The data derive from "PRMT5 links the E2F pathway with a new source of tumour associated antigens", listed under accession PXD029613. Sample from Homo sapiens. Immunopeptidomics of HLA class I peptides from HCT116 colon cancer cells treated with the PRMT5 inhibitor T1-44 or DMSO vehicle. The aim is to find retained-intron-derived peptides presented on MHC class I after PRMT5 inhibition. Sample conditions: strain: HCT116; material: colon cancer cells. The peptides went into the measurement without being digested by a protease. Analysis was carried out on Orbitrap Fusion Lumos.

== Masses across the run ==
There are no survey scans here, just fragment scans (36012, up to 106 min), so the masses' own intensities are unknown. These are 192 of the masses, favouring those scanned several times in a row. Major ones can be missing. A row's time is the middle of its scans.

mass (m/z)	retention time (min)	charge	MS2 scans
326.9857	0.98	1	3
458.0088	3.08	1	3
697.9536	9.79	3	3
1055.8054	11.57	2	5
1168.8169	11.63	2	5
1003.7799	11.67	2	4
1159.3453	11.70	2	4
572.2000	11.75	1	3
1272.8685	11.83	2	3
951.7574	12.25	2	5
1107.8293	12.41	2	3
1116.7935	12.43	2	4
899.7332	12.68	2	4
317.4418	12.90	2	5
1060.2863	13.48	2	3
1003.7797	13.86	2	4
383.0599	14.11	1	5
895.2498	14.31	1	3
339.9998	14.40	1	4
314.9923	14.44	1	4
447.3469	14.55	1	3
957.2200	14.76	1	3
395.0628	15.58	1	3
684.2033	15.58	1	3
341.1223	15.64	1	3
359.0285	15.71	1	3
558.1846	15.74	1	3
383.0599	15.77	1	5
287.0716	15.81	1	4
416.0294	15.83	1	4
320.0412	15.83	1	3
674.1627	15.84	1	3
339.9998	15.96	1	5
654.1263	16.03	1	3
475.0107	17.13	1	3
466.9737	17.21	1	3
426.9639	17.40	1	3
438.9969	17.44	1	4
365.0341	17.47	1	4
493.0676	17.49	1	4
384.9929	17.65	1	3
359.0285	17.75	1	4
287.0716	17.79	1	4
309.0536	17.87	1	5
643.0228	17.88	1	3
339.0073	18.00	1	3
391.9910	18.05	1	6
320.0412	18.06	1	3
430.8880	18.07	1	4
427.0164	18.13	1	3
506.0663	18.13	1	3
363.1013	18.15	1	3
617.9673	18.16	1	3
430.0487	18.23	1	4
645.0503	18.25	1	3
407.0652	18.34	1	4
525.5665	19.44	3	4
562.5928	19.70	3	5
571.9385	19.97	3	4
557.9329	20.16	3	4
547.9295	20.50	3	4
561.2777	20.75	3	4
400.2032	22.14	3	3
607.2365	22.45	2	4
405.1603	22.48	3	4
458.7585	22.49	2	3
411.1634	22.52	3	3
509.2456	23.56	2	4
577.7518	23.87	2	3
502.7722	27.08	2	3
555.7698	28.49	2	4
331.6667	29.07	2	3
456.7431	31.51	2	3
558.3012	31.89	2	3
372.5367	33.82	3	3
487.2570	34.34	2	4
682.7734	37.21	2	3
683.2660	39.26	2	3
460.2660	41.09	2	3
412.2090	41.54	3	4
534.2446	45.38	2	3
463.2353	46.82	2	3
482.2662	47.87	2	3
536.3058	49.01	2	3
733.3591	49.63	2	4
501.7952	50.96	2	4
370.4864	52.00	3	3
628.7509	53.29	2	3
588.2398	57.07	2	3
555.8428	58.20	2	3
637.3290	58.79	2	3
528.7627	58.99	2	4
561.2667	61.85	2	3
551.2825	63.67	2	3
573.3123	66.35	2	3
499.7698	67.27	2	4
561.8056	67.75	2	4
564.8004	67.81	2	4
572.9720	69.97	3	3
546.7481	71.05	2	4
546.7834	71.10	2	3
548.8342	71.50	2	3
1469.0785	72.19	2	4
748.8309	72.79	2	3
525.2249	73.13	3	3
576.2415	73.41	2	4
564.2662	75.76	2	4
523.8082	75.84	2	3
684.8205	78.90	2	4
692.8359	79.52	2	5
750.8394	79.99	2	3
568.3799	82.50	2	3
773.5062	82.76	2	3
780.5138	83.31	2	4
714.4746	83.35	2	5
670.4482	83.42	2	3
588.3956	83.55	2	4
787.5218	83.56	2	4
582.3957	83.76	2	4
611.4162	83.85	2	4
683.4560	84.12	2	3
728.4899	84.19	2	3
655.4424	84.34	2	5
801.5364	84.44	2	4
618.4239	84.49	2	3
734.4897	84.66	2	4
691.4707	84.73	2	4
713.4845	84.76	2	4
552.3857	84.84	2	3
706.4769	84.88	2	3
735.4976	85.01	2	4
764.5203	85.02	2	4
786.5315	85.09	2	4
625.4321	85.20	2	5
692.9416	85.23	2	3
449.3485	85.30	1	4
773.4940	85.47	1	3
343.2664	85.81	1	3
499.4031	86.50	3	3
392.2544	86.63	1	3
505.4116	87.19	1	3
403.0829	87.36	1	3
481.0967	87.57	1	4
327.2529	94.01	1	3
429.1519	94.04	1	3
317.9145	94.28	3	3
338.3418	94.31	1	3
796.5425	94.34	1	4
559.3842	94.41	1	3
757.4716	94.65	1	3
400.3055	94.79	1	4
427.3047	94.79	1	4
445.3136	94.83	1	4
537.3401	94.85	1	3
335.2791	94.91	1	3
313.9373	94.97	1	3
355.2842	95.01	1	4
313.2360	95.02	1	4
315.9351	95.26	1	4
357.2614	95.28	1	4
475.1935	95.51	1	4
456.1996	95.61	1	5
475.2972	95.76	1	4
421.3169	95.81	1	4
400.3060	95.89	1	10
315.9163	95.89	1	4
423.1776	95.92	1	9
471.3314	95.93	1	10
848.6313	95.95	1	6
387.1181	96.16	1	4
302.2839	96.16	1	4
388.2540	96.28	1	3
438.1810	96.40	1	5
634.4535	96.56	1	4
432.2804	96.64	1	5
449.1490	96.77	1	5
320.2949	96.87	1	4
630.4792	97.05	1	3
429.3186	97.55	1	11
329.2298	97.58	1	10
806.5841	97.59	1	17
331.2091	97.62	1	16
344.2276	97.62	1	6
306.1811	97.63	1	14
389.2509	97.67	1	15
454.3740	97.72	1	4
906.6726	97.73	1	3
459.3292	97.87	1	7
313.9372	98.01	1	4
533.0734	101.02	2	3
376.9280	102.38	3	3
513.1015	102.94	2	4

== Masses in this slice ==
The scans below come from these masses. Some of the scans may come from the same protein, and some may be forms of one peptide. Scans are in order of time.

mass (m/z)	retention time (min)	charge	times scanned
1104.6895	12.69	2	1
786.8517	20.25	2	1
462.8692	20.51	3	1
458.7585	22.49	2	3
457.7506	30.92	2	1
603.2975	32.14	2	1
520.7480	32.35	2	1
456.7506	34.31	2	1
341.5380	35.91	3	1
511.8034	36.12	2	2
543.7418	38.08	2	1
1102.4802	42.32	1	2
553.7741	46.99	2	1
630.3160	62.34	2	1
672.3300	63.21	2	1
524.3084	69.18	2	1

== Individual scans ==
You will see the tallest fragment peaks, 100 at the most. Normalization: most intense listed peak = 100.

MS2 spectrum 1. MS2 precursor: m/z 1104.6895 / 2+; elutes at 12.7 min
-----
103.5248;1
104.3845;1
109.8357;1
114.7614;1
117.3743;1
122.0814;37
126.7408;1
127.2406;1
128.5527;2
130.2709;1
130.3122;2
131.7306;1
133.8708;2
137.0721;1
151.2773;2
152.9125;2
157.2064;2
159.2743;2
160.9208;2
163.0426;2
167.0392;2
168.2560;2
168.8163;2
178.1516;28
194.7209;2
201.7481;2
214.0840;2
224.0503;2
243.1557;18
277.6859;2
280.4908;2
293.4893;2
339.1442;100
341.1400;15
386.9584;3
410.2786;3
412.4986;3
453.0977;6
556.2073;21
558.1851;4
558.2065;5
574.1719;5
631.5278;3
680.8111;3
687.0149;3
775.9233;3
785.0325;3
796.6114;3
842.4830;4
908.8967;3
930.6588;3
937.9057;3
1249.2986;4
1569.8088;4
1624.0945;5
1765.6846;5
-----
Annotated peaks: nothing assigned
Peptide matches: unidentified

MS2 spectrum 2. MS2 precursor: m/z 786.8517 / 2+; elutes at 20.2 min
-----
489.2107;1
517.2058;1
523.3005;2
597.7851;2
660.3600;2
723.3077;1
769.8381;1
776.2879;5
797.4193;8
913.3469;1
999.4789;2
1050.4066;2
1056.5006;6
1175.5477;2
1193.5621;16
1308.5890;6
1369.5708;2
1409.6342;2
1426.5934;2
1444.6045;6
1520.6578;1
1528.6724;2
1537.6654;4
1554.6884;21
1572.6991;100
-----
Annotated peaks:
- a4, 489.2107
- b4, 517.2058
- y4, 523.3005
- y5, 660.3600
- b7, 776.2879
- y6, 797.4193
- b8, 913.3469
- y8, 999.4789
- b9, 1050.4066
- y9, 1056.5006
- y10-H2O, 1175.5477
- y10, 1193.5621
- y11, 1308.5890
- b11, 1369.5708
- y12, 1409.6342
- b12, 1426.5934
- p, 1572.6991
Peptide matches:
#1 YTDHGSDHHYRGK, 99%

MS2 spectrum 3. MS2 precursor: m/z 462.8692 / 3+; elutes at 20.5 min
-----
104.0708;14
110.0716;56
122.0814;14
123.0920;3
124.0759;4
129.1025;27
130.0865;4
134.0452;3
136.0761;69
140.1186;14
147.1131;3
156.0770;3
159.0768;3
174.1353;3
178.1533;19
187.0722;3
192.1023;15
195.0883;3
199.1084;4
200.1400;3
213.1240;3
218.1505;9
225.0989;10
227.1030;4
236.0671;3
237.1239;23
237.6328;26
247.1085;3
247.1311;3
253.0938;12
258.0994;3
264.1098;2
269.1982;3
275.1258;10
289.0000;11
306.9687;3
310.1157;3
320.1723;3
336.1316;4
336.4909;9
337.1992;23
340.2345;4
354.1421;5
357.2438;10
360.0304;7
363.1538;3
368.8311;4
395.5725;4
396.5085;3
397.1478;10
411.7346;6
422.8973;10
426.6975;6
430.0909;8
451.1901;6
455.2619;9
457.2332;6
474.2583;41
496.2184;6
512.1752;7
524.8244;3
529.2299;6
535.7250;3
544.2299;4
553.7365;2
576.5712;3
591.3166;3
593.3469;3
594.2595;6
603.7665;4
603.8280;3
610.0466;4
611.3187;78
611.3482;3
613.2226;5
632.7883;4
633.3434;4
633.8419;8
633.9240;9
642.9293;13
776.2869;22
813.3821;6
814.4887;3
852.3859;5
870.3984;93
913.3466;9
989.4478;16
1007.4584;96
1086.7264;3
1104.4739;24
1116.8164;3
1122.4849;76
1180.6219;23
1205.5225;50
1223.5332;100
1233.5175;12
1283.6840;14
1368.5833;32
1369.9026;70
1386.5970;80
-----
Relative to scan 2, this peptide measures about 186.10 Da lighter. Shared peaks include that scan's b7 and b8. Moved by the same mass: that scan's y4 to 337.1992 (y2 here), y5 to 474.2583 (y3 here), y6 to 611.3187 (y4 here), y8 to 813.3821 (y6 here), y9 to 870.3984 (y7 here).
Annotated peaks:
- immonium H, 110.0716
- immonium Y, 136.0761
- y1, 174.1353
- int. HG, 195.0883
- int. DH-CO, 225.0989
- a2, 237.1239
- y3^2, 237.6328
- b2-H2O, 247.1085
- int. HH-CO, 247.1311
- int. DH, 253.0938
- int. HH, 275.1258
- int. DHG, 310.1157
- y2-NH3, 320.1723
- int. TDH-H2O, 336.1316
- y8^3, 336.4909
- y2, 337.1992
- int. TDH, 354.1421
- int. DHGS, 397.1478
- y7-H2O^2, 426.6975
- y3-NH3, 457.2332
- y3, 474.2583
- y4, 611.3187
- b7, 776.2869
- y6, 813.3821
- y7-H2O, 852.3859
- y7, 870.3984
- b8, 913.3466
- y8-H2O, 989.4478
- y8, 1007.4584
- y9-H2O, 1104.4739
- y9, 1122.4849
- y10-H2O, 1205.5225
- y10, 1223.5332
- p, 1386.5970
Peptide matches:
#1 YTDHGSDHHYR-[Amidated], 99%

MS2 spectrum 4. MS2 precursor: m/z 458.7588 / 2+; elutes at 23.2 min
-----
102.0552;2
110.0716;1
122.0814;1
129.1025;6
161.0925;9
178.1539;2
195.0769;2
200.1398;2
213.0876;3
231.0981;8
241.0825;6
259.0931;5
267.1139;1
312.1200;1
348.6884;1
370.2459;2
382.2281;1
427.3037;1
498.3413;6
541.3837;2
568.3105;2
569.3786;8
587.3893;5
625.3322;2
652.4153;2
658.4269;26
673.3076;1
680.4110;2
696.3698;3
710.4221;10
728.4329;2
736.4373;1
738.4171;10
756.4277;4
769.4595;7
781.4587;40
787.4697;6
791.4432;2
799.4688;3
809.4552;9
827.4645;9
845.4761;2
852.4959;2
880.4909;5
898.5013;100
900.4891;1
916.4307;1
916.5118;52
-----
Annotated peaks:
- a1, 102.0552
- y2, 161.0925
- a2, 231.0981
- b2-H2O, 241.0825
- b2, 259.0931
- b3-H2O, 312.1200
- int. KGLA, 370.2459
- int. KKGL, 427.3037
- b5-H2O, 568.3105
- y6, 587.3893
- b6-H2O, 625.3322
- y7, 658.4269
- a7, 728.4329
- b7-H2O, 738.4171
- b7, 756.4277
- y8-H2O, 769.4595
- y8, 787.4697
- a8, 799.4688
- b8-H2O, 809.4552
- b8, 827.4645
- p, 916.5118
Peptide matches:
#1 EEAKKGLAA, 99%

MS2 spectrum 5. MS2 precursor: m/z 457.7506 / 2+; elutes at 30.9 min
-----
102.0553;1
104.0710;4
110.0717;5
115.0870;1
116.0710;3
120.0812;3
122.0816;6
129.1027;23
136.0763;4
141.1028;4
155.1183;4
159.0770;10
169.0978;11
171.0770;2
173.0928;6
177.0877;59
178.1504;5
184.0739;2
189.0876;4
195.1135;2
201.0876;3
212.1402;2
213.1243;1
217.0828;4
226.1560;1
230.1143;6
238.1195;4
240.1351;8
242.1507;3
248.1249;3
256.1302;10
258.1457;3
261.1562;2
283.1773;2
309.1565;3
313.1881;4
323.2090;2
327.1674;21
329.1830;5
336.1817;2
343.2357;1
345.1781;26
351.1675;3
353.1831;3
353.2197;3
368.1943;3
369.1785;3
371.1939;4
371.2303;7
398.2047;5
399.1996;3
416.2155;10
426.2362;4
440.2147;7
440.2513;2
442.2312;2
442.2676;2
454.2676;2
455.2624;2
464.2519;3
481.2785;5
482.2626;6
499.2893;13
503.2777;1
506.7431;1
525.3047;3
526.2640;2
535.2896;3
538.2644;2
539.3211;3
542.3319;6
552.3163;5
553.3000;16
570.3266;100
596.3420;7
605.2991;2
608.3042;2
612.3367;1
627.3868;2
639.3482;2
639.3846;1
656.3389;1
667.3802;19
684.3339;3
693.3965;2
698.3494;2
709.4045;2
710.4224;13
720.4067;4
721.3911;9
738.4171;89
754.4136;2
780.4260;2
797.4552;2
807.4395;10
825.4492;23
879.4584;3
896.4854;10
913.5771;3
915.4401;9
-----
Annotated peaks:
- immonium E, 102.0553
- int. AP-CO, 141.1028
- y2-H2O, 159.0770
- int. AP, 169.0978
- y2, 177.0877
- y3-H2O, 230.1143
- int. PAS-H2O, 238.1195
- b2-H2O, 240.1351
- int. IQ, 242.1507
- y3, 248.1249
- int. PAS, 256.1302
- b2, 258.1457
- int. IQA, 313.1881
- y4-H2O, 327.1674
- a3, 343.2357
- y4, 345.1781
- int. EIQ-H2O, 353.1831
- b3-H2O, 353.2197
- int. QAPA, 368.1943
- int. EIQ, 371.1939
- b3, 371.2303
- y5-H2O, 398.2047
- y5, 416.2155
- int. EIQA, 442.2312
- b4-H2O, 481.2785
- b4-NH3, 482.2626
- b4, 499.2893
- y6-H2O, 526.2640
- a5, 542.3319
- b5-H2O, 552.3163
- b5-NH3, 553.3000
- b5, 570.3266
- y7-H2O, 639.3482
- a6, 639.3846
- b6, 667.3802
- a7, 710.4224
- b7-H2O, 720.4067
- b7-NH3, 721.3911
- b7, 738.4171
- a8, 797.4552
- b8-H2O, 807.4395
- b8, 825.4492
Peptide matches:
#1 KEIQAPASA, 99%

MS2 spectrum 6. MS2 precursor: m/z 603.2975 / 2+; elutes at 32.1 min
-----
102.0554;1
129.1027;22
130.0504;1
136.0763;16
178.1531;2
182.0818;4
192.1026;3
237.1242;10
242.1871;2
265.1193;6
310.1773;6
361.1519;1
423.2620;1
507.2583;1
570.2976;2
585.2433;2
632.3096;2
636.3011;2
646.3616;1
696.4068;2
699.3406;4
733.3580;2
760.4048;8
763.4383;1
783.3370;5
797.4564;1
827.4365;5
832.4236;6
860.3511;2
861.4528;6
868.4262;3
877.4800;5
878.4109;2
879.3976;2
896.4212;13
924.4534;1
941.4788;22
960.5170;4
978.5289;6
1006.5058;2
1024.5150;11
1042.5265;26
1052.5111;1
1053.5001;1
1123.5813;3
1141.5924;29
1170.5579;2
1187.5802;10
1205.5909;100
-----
Annotated peaks:
- immonium E, 102.0554
- immonium Y, 136.0763
- y1, 182.0818
- a2, 237.1242
- b2, 265.1193
- y2, 310.1773
- b3-H2O, 361.1519
- y3, 423.2620
- b4, 507.2583
- y4, 570.2976
- b5, 636.3011
- y5, 699.3406
- y6-CH4SO, 763.4383
- b6, 783.3370
- y6, 827.4365
- b7-CH4SO, 832.4236
- a7, 868.4262
- y7-CH4SO, 877.4800
- b7-H2O, 878.4109
- b7-NH3, 879.3976
- b7, 896.4212
- y7-NH3, 924.4534
- y7, 941.4788
- b8-CH4SO, 960.5170
- y8-CH4SO, 978.5289
- b8-H2O, 1006.5058
- b8, 1024.5150
- y8, 1042.5265
- p, 1205.5909
Peptide matches:
#1 YTNKEM[Oxidation]LKY, 99%

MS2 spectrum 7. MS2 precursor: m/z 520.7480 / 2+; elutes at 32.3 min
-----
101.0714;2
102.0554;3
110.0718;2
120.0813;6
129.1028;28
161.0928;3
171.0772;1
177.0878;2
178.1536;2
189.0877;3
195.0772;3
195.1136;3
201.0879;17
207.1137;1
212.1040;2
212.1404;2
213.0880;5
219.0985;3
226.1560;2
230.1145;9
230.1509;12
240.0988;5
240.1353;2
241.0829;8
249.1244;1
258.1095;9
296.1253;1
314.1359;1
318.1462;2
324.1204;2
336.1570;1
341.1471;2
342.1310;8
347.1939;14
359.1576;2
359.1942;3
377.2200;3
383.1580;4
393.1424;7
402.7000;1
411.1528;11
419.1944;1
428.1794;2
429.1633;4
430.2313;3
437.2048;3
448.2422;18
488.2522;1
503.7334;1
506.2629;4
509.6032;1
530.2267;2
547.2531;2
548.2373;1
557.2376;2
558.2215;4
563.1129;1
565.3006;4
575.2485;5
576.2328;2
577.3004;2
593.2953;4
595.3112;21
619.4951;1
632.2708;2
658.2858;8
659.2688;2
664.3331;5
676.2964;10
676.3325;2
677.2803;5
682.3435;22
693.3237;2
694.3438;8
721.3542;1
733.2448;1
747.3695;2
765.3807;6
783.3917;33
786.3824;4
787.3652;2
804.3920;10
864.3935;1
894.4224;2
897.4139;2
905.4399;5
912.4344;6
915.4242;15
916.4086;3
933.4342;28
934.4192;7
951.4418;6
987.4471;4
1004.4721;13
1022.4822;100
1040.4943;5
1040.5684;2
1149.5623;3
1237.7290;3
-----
Annotated peaks:
- a1, 101.0714
- immonium E, 102.0554
- immonium F, 120.0813
- int. TS-CO, 161.0928
- int. TS-H2O, 171.0772
- int. TS, 189.0877
- y2-H2O, 201.0879
- int. TK-H2O, 212.1404
- y2, 219.0985
- a2, 230.1145
- int. TK, 230.1509
- b2-H2O, 240.0988
- b2-NH3, 241.0829
- int. FT, 249.1244
- b2, 258.1095
- int. TSF-H2O, 318.1462
- int. TSF, 336.1570
- b3-H2O, 341.1471
- b3-NH3, 342.1310
- y3, 347.1939
- b3, 359.1576
- int. TKE, 359.1942
- int. FTK, 377.2200
- b7-H2O^2, 402.7000
- b4-H2O, 428.1794
- b4-NH3, 429.1633
- y4-H2O, 430.2313
- int. TSFT, 437.2048
- y4, 448.2422
- int. FTKE, 506.2629
- b5-H2O, 575.2485
- b5-NH3, 576.2328
- y5-H2O, 577.3004
- y5, 595.3112
- y6-H2O, 664.3331
- b6-H2O, 676.2964
- b6-NH3, 677.2803
- y6, 682.3435
- y7-H2O, 765.3807
- y7, 783.3917
- b7-H2O, 804.3920
- y8-H2O, 894.4224
- y8, 912.4344
- b8-H2O, 933.4342
- b8-NH3, 934.4192
- b8, 951.4418
- p, 1040.4943
Peptide matches:
#1 QETSFTKEA, 99%

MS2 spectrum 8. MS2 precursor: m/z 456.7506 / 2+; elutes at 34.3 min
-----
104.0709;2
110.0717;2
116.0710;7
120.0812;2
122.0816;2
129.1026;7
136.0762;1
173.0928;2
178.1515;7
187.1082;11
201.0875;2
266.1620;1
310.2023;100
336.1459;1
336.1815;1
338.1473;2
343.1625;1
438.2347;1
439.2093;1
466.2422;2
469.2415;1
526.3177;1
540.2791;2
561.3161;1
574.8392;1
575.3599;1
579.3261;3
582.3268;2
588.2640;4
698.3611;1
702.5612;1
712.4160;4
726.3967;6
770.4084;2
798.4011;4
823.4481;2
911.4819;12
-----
Annotated peaks:
- immonium H, 110.0717
- immonium F, 120.0812
- a2, 173.0928
- y2, 187.1082
- b2, 201.0875
- b3, 338.1473
- b4, 466.2422
- b5-H2O, 561.3161
- y5, 575.3599
- b5, 579.3261
- y6, 712.4160
- b6, 726.3967
- b7, 823.4481
Peptide matches:
#1 AEHKIFPA, 99%

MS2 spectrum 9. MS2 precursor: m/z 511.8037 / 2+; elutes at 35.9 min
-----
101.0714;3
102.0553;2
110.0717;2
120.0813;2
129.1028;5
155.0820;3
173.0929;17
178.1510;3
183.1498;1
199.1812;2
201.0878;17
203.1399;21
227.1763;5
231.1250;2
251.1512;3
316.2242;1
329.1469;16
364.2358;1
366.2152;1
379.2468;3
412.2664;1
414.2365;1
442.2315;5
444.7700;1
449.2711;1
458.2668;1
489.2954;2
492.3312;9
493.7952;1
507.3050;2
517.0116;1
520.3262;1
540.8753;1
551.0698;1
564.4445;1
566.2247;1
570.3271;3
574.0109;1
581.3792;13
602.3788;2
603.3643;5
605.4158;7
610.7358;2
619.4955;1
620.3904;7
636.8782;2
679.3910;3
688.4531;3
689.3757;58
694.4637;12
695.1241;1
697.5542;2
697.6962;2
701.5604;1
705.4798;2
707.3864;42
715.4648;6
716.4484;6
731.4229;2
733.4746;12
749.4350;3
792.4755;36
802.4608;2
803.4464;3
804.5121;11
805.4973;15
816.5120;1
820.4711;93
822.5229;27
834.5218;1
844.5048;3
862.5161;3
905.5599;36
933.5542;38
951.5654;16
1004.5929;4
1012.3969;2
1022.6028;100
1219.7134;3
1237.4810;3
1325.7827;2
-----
Annotated peaks:
- immonium Q, 101.0714
- immonium E, 102.0553
- immonium H, 110.0717
- a2, 173.0929
- int. IL-CO, 199.1812
- b2, 201.0878
- y2, 203.1399
- int. IL, 227.1763
- int. HI, 251.1512
- y3, 316.2242
- b3, 329.1469
- int. HIL, 364.2358
- int. IKH, 379.2468
- a4, 414.2365
- b4, 442.2315
- int. IKHI, 492.3312
- int. QIKH, 507.3050
- b5, 570.3271
- y5, 581.3792
- a6, 679.3910
- b6-H2O, 689.3757
- y6, 694.4637
- b6, 707.3864
- a7, 792.4755
- b7-H2O, 802.4608
- b7-NH3, 803.4464
- y7-NH3, 805.4973
- b7, 820.4711
- y7, 822.5229
- a8, 905.5599
- b8, 933.5542
- y8, 951.5654
- p, 1022.6028
Peptide matches:
#1 AEQIKHILA, 99%

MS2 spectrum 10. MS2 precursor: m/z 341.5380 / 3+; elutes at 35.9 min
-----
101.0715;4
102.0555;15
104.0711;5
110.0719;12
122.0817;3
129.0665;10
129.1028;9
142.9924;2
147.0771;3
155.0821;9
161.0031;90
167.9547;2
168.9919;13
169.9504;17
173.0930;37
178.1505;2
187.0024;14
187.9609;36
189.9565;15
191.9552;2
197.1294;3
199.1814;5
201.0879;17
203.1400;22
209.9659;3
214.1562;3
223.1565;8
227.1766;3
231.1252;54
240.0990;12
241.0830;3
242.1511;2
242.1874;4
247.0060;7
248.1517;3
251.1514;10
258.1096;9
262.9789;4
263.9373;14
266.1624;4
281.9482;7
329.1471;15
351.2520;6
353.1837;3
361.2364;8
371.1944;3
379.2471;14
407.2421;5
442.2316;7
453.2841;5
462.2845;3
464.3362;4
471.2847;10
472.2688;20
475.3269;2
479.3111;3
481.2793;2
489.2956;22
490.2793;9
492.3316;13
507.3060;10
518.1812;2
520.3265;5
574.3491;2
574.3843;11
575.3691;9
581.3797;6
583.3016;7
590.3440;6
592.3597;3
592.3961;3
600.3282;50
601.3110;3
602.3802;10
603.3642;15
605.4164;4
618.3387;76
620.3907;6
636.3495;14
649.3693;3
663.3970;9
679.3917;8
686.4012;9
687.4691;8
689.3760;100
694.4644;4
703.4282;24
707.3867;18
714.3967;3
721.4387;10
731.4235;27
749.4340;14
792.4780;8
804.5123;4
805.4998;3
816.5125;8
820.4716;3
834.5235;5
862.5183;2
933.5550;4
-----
The same neutral mass as scan 9, at another charge and at about the same time. Shared peaks include that scan's b3, b4, b6, b7, b8, y2, y5 and y6.
Annotated peaks:
- immonium Q, 101.0715
- immonium E, 102.0555
- immonium H, 110.0719
- a2, 173.0930
- b2, 201.0879
- y2, 203.1400
- b3, 329.1471
- int. EQI-H2O, 353.1837
- int. EQI, 371.1944
- int. IKH, 379.2471
- b4, 442.2316
- y4, 453.2841
- int. IKHI, 492.3316
- int. QIKH, 507.3060
- y5, 581.3797
- a6, 679.3917
- b6-H2O, 689.3760
- y6, 694.4644
- b6, 707.3867
- a7, 792.4780
- y7-NH3, 805.4998
- b7, 820.4716
- b8, 933.5550
Peptide matches:
#1 AEQIKHILA, 99%

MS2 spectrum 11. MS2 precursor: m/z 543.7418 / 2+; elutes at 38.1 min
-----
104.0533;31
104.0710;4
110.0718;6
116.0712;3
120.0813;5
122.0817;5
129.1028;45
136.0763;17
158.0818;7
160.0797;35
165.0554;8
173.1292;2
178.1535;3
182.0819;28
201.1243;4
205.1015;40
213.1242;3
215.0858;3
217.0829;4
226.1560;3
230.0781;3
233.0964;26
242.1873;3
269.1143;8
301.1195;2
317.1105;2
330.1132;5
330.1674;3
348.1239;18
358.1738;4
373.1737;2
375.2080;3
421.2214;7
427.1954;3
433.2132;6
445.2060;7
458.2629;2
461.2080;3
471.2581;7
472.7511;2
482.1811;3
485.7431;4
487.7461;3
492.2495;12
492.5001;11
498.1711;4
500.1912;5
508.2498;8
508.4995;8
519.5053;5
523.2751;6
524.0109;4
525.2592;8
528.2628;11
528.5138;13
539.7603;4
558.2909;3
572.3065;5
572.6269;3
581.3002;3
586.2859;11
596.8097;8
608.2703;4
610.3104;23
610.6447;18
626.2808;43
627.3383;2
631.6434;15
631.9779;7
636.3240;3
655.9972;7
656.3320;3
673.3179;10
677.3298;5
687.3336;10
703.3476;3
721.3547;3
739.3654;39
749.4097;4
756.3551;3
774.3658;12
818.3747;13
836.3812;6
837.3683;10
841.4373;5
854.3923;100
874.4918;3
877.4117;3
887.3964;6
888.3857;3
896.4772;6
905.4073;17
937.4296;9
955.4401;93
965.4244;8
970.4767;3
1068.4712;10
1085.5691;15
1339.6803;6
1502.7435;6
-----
Annotated peaks:
- immonium M, 104.0533
- immonium Y, 136.0763
- y1, 182.0819
- a2, 205.1015
- b2-H2O, 215.0858
- int. TD, 217.0829
- int. ND, 230.0781
- b2, 233.0964
- int. IK, 242.1873
- y2, 269.1143
- int. NDS, 317.1105
- b3-H2O, 330.1132
- int. TDI, 330.1674
- b3, 348.1239
- int. KND, 358.1738
- a4, 433.2132
- int. KNDS, 445.2060
- int. TDIK, 458.2629
- b4, 461.2080
- int. DIKN, 471.2581
- y5-H2O, 608.2703
- y5, 626.2808
- b6, 703.3476
- y6-H2O, 721.3547
- y6, 739.3654
- b7, 818.3747
- y7-H2O, 836.3812
- y7-NH3, 837.3683
- y7, 854.3923
- a8, 877.4117
- b8-H2O, 887.3964
- b8-NH3, 888.3857
- b8, 905.4073
- y8-H2O, 937.4296
- y8, 955.4401
Peptide matches:
#1 MTDIKNDSY, 99%

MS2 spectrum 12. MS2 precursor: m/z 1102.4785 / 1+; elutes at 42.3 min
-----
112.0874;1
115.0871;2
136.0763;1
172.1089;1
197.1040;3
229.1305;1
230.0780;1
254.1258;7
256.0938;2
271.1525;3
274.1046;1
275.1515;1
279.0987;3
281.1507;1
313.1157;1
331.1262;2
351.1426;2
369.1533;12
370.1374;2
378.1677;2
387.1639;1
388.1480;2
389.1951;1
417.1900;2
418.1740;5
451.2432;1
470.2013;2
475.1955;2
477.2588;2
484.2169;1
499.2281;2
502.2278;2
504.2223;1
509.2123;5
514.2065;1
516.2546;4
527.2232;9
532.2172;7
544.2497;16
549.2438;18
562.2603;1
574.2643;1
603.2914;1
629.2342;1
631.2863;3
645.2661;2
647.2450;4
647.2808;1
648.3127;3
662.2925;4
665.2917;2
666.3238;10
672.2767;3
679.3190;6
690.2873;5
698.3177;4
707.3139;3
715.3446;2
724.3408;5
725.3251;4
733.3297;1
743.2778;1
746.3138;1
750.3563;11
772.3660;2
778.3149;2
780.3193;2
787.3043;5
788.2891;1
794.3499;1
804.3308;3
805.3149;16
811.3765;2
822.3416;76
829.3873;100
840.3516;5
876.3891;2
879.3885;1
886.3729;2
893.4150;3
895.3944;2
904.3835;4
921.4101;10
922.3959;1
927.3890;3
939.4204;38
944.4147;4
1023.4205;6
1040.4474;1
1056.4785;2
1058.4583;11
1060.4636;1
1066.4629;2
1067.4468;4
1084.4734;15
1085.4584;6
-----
Annotated peaks:
- immonium R-NH3, 112.0874
- immonium Y, 136.0763
- int. DGG, 230.0780
- int. GGR, 271.1525
- b3, 274.1046
- int. YD, 279.0987
- y2, 281.1507
- b4, 331.1262
- b5-H2O, 370.1374
- y3-H2O, 378.1677
- b5, 388.1480
- a6, 516.2546
- b6-NH3, 527.2232
- b6, 544.2497
- a7, 679.3190
- b7-NH3, 690.2873
- y5-NH3, 698.3177
- b7, 707.3139
- y5, 715.3446
- y6, 772.3660
- a8, 794.3499
- b8-H2O, 804.3308
- b8-NH3, 805.3149
- y7-H2O, 811.3765
- b8, 822.3416
- y7, 829.3873
- a9, 893.4150
- b9-NH3, 904.3835
- b9, 921.4101
- y8-NH3, 927.3890
- y8, 944.4147
- p-H2O, 1084.4734
- p-NH3, 1085.4584
Peptide matches:
#1 GTDGGRYDVY, 99%

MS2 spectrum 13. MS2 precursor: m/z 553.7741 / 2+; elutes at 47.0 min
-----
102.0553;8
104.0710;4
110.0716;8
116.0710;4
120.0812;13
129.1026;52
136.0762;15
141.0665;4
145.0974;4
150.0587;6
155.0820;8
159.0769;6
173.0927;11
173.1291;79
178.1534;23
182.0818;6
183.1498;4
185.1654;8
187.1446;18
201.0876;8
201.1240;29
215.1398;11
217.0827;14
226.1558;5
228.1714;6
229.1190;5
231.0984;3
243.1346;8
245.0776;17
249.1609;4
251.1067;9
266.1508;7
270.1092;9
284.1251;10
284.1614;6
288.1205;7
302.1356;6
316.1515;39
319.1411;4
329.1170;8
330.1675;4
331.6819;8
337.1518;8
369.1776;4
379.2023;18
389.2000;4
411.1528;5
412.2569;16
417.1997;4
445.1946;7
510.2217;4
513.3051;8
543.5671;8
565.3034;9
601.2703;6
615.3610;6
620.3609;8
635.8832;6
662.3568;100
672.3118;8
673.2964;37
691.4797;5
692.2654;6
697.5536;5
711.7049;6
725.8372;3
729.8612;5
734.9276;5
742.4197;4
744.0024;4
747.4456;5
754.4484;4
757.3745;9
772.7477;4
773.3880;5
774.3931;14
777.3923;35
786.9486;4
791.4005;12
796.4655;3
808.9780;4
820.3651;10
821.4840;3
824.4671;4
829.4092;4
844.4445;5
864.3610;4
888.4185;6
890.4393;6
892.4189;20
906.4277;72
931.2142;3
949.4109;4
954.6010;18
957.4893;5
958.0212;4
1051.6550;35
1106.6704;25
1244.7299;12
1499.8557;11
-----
Annotated peaks:
- immonium E, 102.0553
- y1, 150.0587
- a2, 173.1291
- b2, 201.1240
- y2, 251.1067
- int. PSV-H2O, 266.1508
- int. PSV, 284.1614
- b3, 316.1515
- y6^2, 331.6819
- y3, 379.2023
- int. PSVK, 412.2569
- a4, 417.1997
- b4, 445.1946
- int. PSVKT, 513.3051
- y5, 565.3034
- y6, 662.3568
- y7-H2O, 773.3880
- y7, 791.4005
- y8-H2O, 888.4185
- y8, 906.4277
- b9, 957.4893
Peptide matches:
#1 SLDEPSVKTM, 99%

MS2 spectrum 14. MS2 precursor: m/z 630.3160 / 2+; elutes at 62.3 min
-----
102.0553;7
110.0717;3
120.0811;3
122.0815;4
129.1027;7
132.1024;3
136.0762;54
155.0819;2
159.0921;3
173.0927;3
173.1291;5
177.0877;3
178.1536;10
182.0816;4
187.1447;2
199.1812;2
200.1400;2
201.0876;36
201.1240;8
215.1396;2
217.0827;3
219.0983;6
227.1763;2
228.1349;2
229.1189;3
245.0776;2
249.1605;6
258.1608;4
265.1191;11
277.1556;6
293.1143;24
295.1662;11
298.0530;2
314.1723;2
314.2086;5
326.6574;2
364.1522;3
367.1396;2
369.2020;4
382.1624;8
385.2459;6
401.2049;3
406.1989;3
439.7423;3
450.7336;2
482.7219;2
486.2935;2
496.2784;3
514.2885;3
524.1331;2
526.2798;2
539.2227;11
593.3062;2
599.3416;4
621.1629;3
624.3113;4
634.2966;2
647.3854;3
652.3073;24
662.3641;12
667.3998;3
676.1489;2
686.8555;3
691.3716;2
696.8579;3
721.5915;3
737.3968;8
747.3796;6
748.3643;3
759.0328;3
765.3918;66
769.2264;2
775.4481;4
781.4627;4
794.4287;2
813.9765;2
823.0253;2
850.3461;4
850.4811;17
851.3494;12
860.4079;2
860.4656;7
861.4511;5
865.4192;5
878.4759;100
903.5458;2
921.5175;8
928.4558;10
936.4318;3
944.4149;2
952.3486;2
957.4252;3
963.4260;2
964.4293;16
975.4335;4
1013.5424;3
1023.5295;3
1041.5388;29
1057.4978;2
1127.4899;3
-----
Annotated peaks:
- immonium E, 102.0553
- immonium H, 110.0717
- immonium Y, 136.0762
- b2-H2O, 155.0819
- b2, 173.0927
- int. LL-CO, 199.1812
- int. NL-CO, 200.1400
- y2-H2O, 201.0876
- y2, 219.0983
- int. LL, 227.1763
- int. NL, 228.1349
- int. LY-CO, 249.1605
- int. YE-CO, 265.1191
- int. LY, 277.1556
- int. YE, 293.1143
- b6^2, 326.6574
- y3-H2O, 364.1522
- int. DHN, 367.1396
- y3, 382.1624
- int. LYE, 406.1989
- b8^2, 439.7423
- b5, 539.2227
- a6, 624.3113
- b6-H2O, 634.2966
- b6, 652.3073
- a7, 737.3968
- b7-H2O, 747.3796
- b7-NH3, 748.3643
- b7, 765.3918
- a8, 850.4811
- b8-H2O, 860.4656
- b8-NH3, 861.4511
- b8, 878.4759
- a9, 1013.5424
- b9-H2O, 1023.5295
- b9, 1041.5388
Peptide matches:
#1 TADHNLLLYEA, 99%

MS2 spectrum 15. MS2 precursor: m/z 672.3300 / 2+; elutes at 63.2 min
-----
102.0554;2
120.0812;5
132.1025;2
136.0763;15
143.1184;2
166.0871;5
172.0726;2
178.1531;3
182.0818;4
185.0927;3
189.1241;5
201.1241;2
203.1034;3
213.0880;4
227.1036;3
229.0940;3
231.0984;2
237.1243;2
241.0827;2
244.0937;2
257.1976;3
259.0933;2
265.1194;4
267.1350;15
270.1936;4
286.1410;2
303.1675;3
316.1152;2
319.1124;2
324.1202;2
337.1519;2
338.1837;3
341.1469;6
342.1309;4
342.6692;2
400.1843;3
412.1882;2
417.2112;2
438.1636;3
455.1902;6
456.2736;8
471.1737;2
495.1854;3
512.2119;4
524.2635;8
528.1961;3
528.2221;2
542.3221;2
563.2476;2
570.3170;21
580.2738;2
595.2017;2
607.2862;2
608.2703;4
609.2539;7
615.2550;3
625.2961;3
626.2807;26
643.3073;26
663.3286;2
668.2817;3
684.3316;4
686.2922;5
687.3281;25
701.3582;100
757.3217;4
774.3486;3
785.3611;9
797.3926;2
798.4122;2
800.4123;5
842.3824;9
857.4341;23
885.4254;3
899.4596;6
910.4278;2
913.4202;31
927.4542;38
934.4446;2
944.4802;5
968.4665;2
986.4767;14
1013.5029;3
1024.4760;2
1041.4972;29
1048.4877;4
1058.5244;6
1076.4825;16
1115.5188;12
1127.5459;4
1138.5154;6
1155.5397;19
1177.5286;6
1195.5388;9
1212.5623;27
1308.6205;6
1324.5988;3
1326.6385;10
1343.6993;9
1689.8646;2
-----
Annotated peaks:
- immonium E, 102.0554
- y1, 132.1025
- int. NG, 172.0726
- y2, 189.1241
- int. PE, 227.1036
- int. NN, 229.0940
- int. EN, 244.0937
- b2, 270.1936
- y3-NH3, 286.1410
- y3, 303.1675
- int. PEN, 341.1469
- b5-NH3^2, 342.6692
- y4-NH3, 400.1843
- y4, 417.2112
- int. PENN, 455.1902
- b3, 456.2736
- int. PENNG, 512.2119
- a4, 542.3221
- b4, 570.3170
- y6-H2O, 625.2961
- y6-NH3, 626.2807
- y6, 643.3073
- p-H2O^2, 663.3286
- b5-NH3, 684.3316
- b5, 701.3582
- y7-NH3, 757.3217
- y7, 774.3486
- b6, 798.4122
- a7, 899.4596
- b7-NH3, 910.4278
- b7, 927.4542
- a8, 1013.5029
- b8-NH3, 1024.4760
- b8, 1041.4972
- a9, 1127.5459
- b9-NH3, 1138.5154
- b9, 1155.5397
- b10-NH3, 1195.5388
- b10, 1212.5623
Peptide matches:
#1 RLWNMPENNGL, 99%
Probable second peptide in the scan: ETEEGIYWRY, 2+, precursor 673.31. Ions: y1 182.0818, b2 231.0984, y2 338.1837, y3 524.2635, y4 687.3281, y5 800.4123, y6 857.4341, y7 986.4767, y8 1115.5188

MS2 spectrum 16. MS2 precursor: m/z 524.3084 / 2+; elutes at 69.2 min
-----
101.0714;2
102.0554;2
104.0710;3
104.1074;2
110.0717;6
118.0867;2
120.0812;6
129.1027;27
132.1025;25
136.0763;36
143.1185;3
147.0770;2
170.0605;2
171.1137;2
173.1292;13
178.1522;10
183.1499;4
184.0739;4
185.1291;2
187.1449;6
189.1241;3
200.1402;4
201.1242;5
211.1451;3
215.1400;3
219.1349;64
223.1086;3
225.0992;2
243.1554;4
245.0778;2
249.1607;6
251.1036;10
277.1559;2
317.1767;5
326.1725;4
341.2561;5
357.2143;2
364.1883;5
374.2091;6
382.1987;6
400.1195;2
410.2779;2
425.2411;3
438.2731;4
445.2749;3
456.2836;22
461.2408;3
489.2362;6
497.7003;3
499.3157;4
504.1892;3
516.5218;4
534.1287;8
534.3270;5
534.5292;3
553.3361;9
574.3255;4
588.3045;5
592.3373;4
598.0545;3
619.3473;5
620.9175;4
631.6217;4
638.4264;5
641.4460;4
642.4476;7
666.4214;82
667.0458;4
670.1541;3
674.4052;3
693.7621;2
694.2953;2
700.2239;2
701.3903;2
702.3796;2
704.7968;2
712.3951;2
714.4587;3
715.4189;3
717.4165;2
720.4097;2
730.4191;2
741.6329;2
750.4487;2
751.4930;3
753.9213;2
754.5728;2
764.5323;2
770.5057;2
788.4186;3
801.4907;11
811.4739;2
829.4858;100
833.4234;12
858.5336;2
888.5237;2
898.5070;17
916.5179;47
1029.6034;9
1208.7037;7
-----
Annotated peaks:
- y1, 132.1025
- immonium Y, 136.0763
- int. PL-CO, 183.1499
- y2-H2O, 201.1242
- int. PL, 211.1451
- y2, 219.1349
- int. YS-CO, 223.1086
- int. LY-CO, 249.1607
- int. YS, 251.1036
- int. LY, 277.1559
- int. DPL, 326.1725
- b3, 341.2561
- y3-H2O, 364.1883
- int. PLY, 374.2091
- y3, 382.1987
- int. LVDP, 425.2411
- b4-H2O, 438.2731
- b4, 456.2836
- int. PLYS, 461.2408
- int. DPLY, 489.2362
- b5, 553.3361
- y5-H2O, 574.3255
- y5, 592.3373
- a6, 638.4264
- b6, 666.4214
- y7-H2O, 788.4186
- a7, 801.4907
- b7-H2O, 811.4739
- b7, 829.4858
- a8, 888.5237
- b8-H2O, 898.5070
- b8, 916.5179
Peptide matches:
#1 KLVDPLYSI, 99%

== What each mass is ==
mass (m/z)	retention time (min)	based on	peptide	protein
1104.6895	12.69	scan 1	no label	-
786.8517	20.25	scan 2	YTDHGSDHHYRGK	RBM7
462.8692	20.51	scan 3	YTDHGSDHHYR-[Amidated]	RBM7
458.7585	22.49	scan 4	EEAKKGLAA	GART
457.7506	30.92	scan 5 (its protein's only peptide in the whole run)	KEIQAPASA	RRP9 (rests on one peptide)
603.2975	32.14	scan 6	YTNKEM[Oxidation]LKY	YTHDC2
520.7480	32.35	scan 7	QETSFTKEA	TPT1 (or a close relative)
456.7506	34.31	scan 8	AEHKIFPA	GART
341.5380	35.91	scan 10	AEQIKHILA	TPT1 (or a close relative)
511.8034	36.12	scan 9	AEQIKHILA	TPT1 (or a close relative)
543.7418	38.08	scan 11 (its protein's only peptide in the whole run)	MTDIKNDSY	PAQR5 (rests on one peptide)
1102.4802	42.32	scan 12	GTDGGRYDVY	SEC23IP
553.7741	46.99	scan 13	SLDEPSVKTM	SLC38A10
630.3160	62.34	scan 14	TADHNLLLYEA	TBL3
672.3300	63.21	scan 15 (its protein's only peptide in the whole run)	RLWNMPENNGL	DBR1 (rests on one peptide)
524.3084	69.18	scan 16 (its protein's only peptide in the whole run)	KLVDPLYSI	GNPDA1 (rests on one peptide)

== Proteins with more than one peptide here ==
- Scans 2 and 3: 2 peptides of RNA-binding protein 7 (RBM7, Q9Y580). These scans cover residues 219-231 of its 266 residues.
- Scans 4 and 8: 2 peptides of Trifunctional purine biosynthetic protein adenosine-3 (GART, P22102). These scans cover residues 401-409 and 979-986 of its 1010 residues.
- Scans 7, 9 and 10: 2 peptides of Translationally-controlled tumor protein (TPT1, P13693). These scans cover residues 79-87 and 119-127 of its 172 residues. Each could also come from a close relative.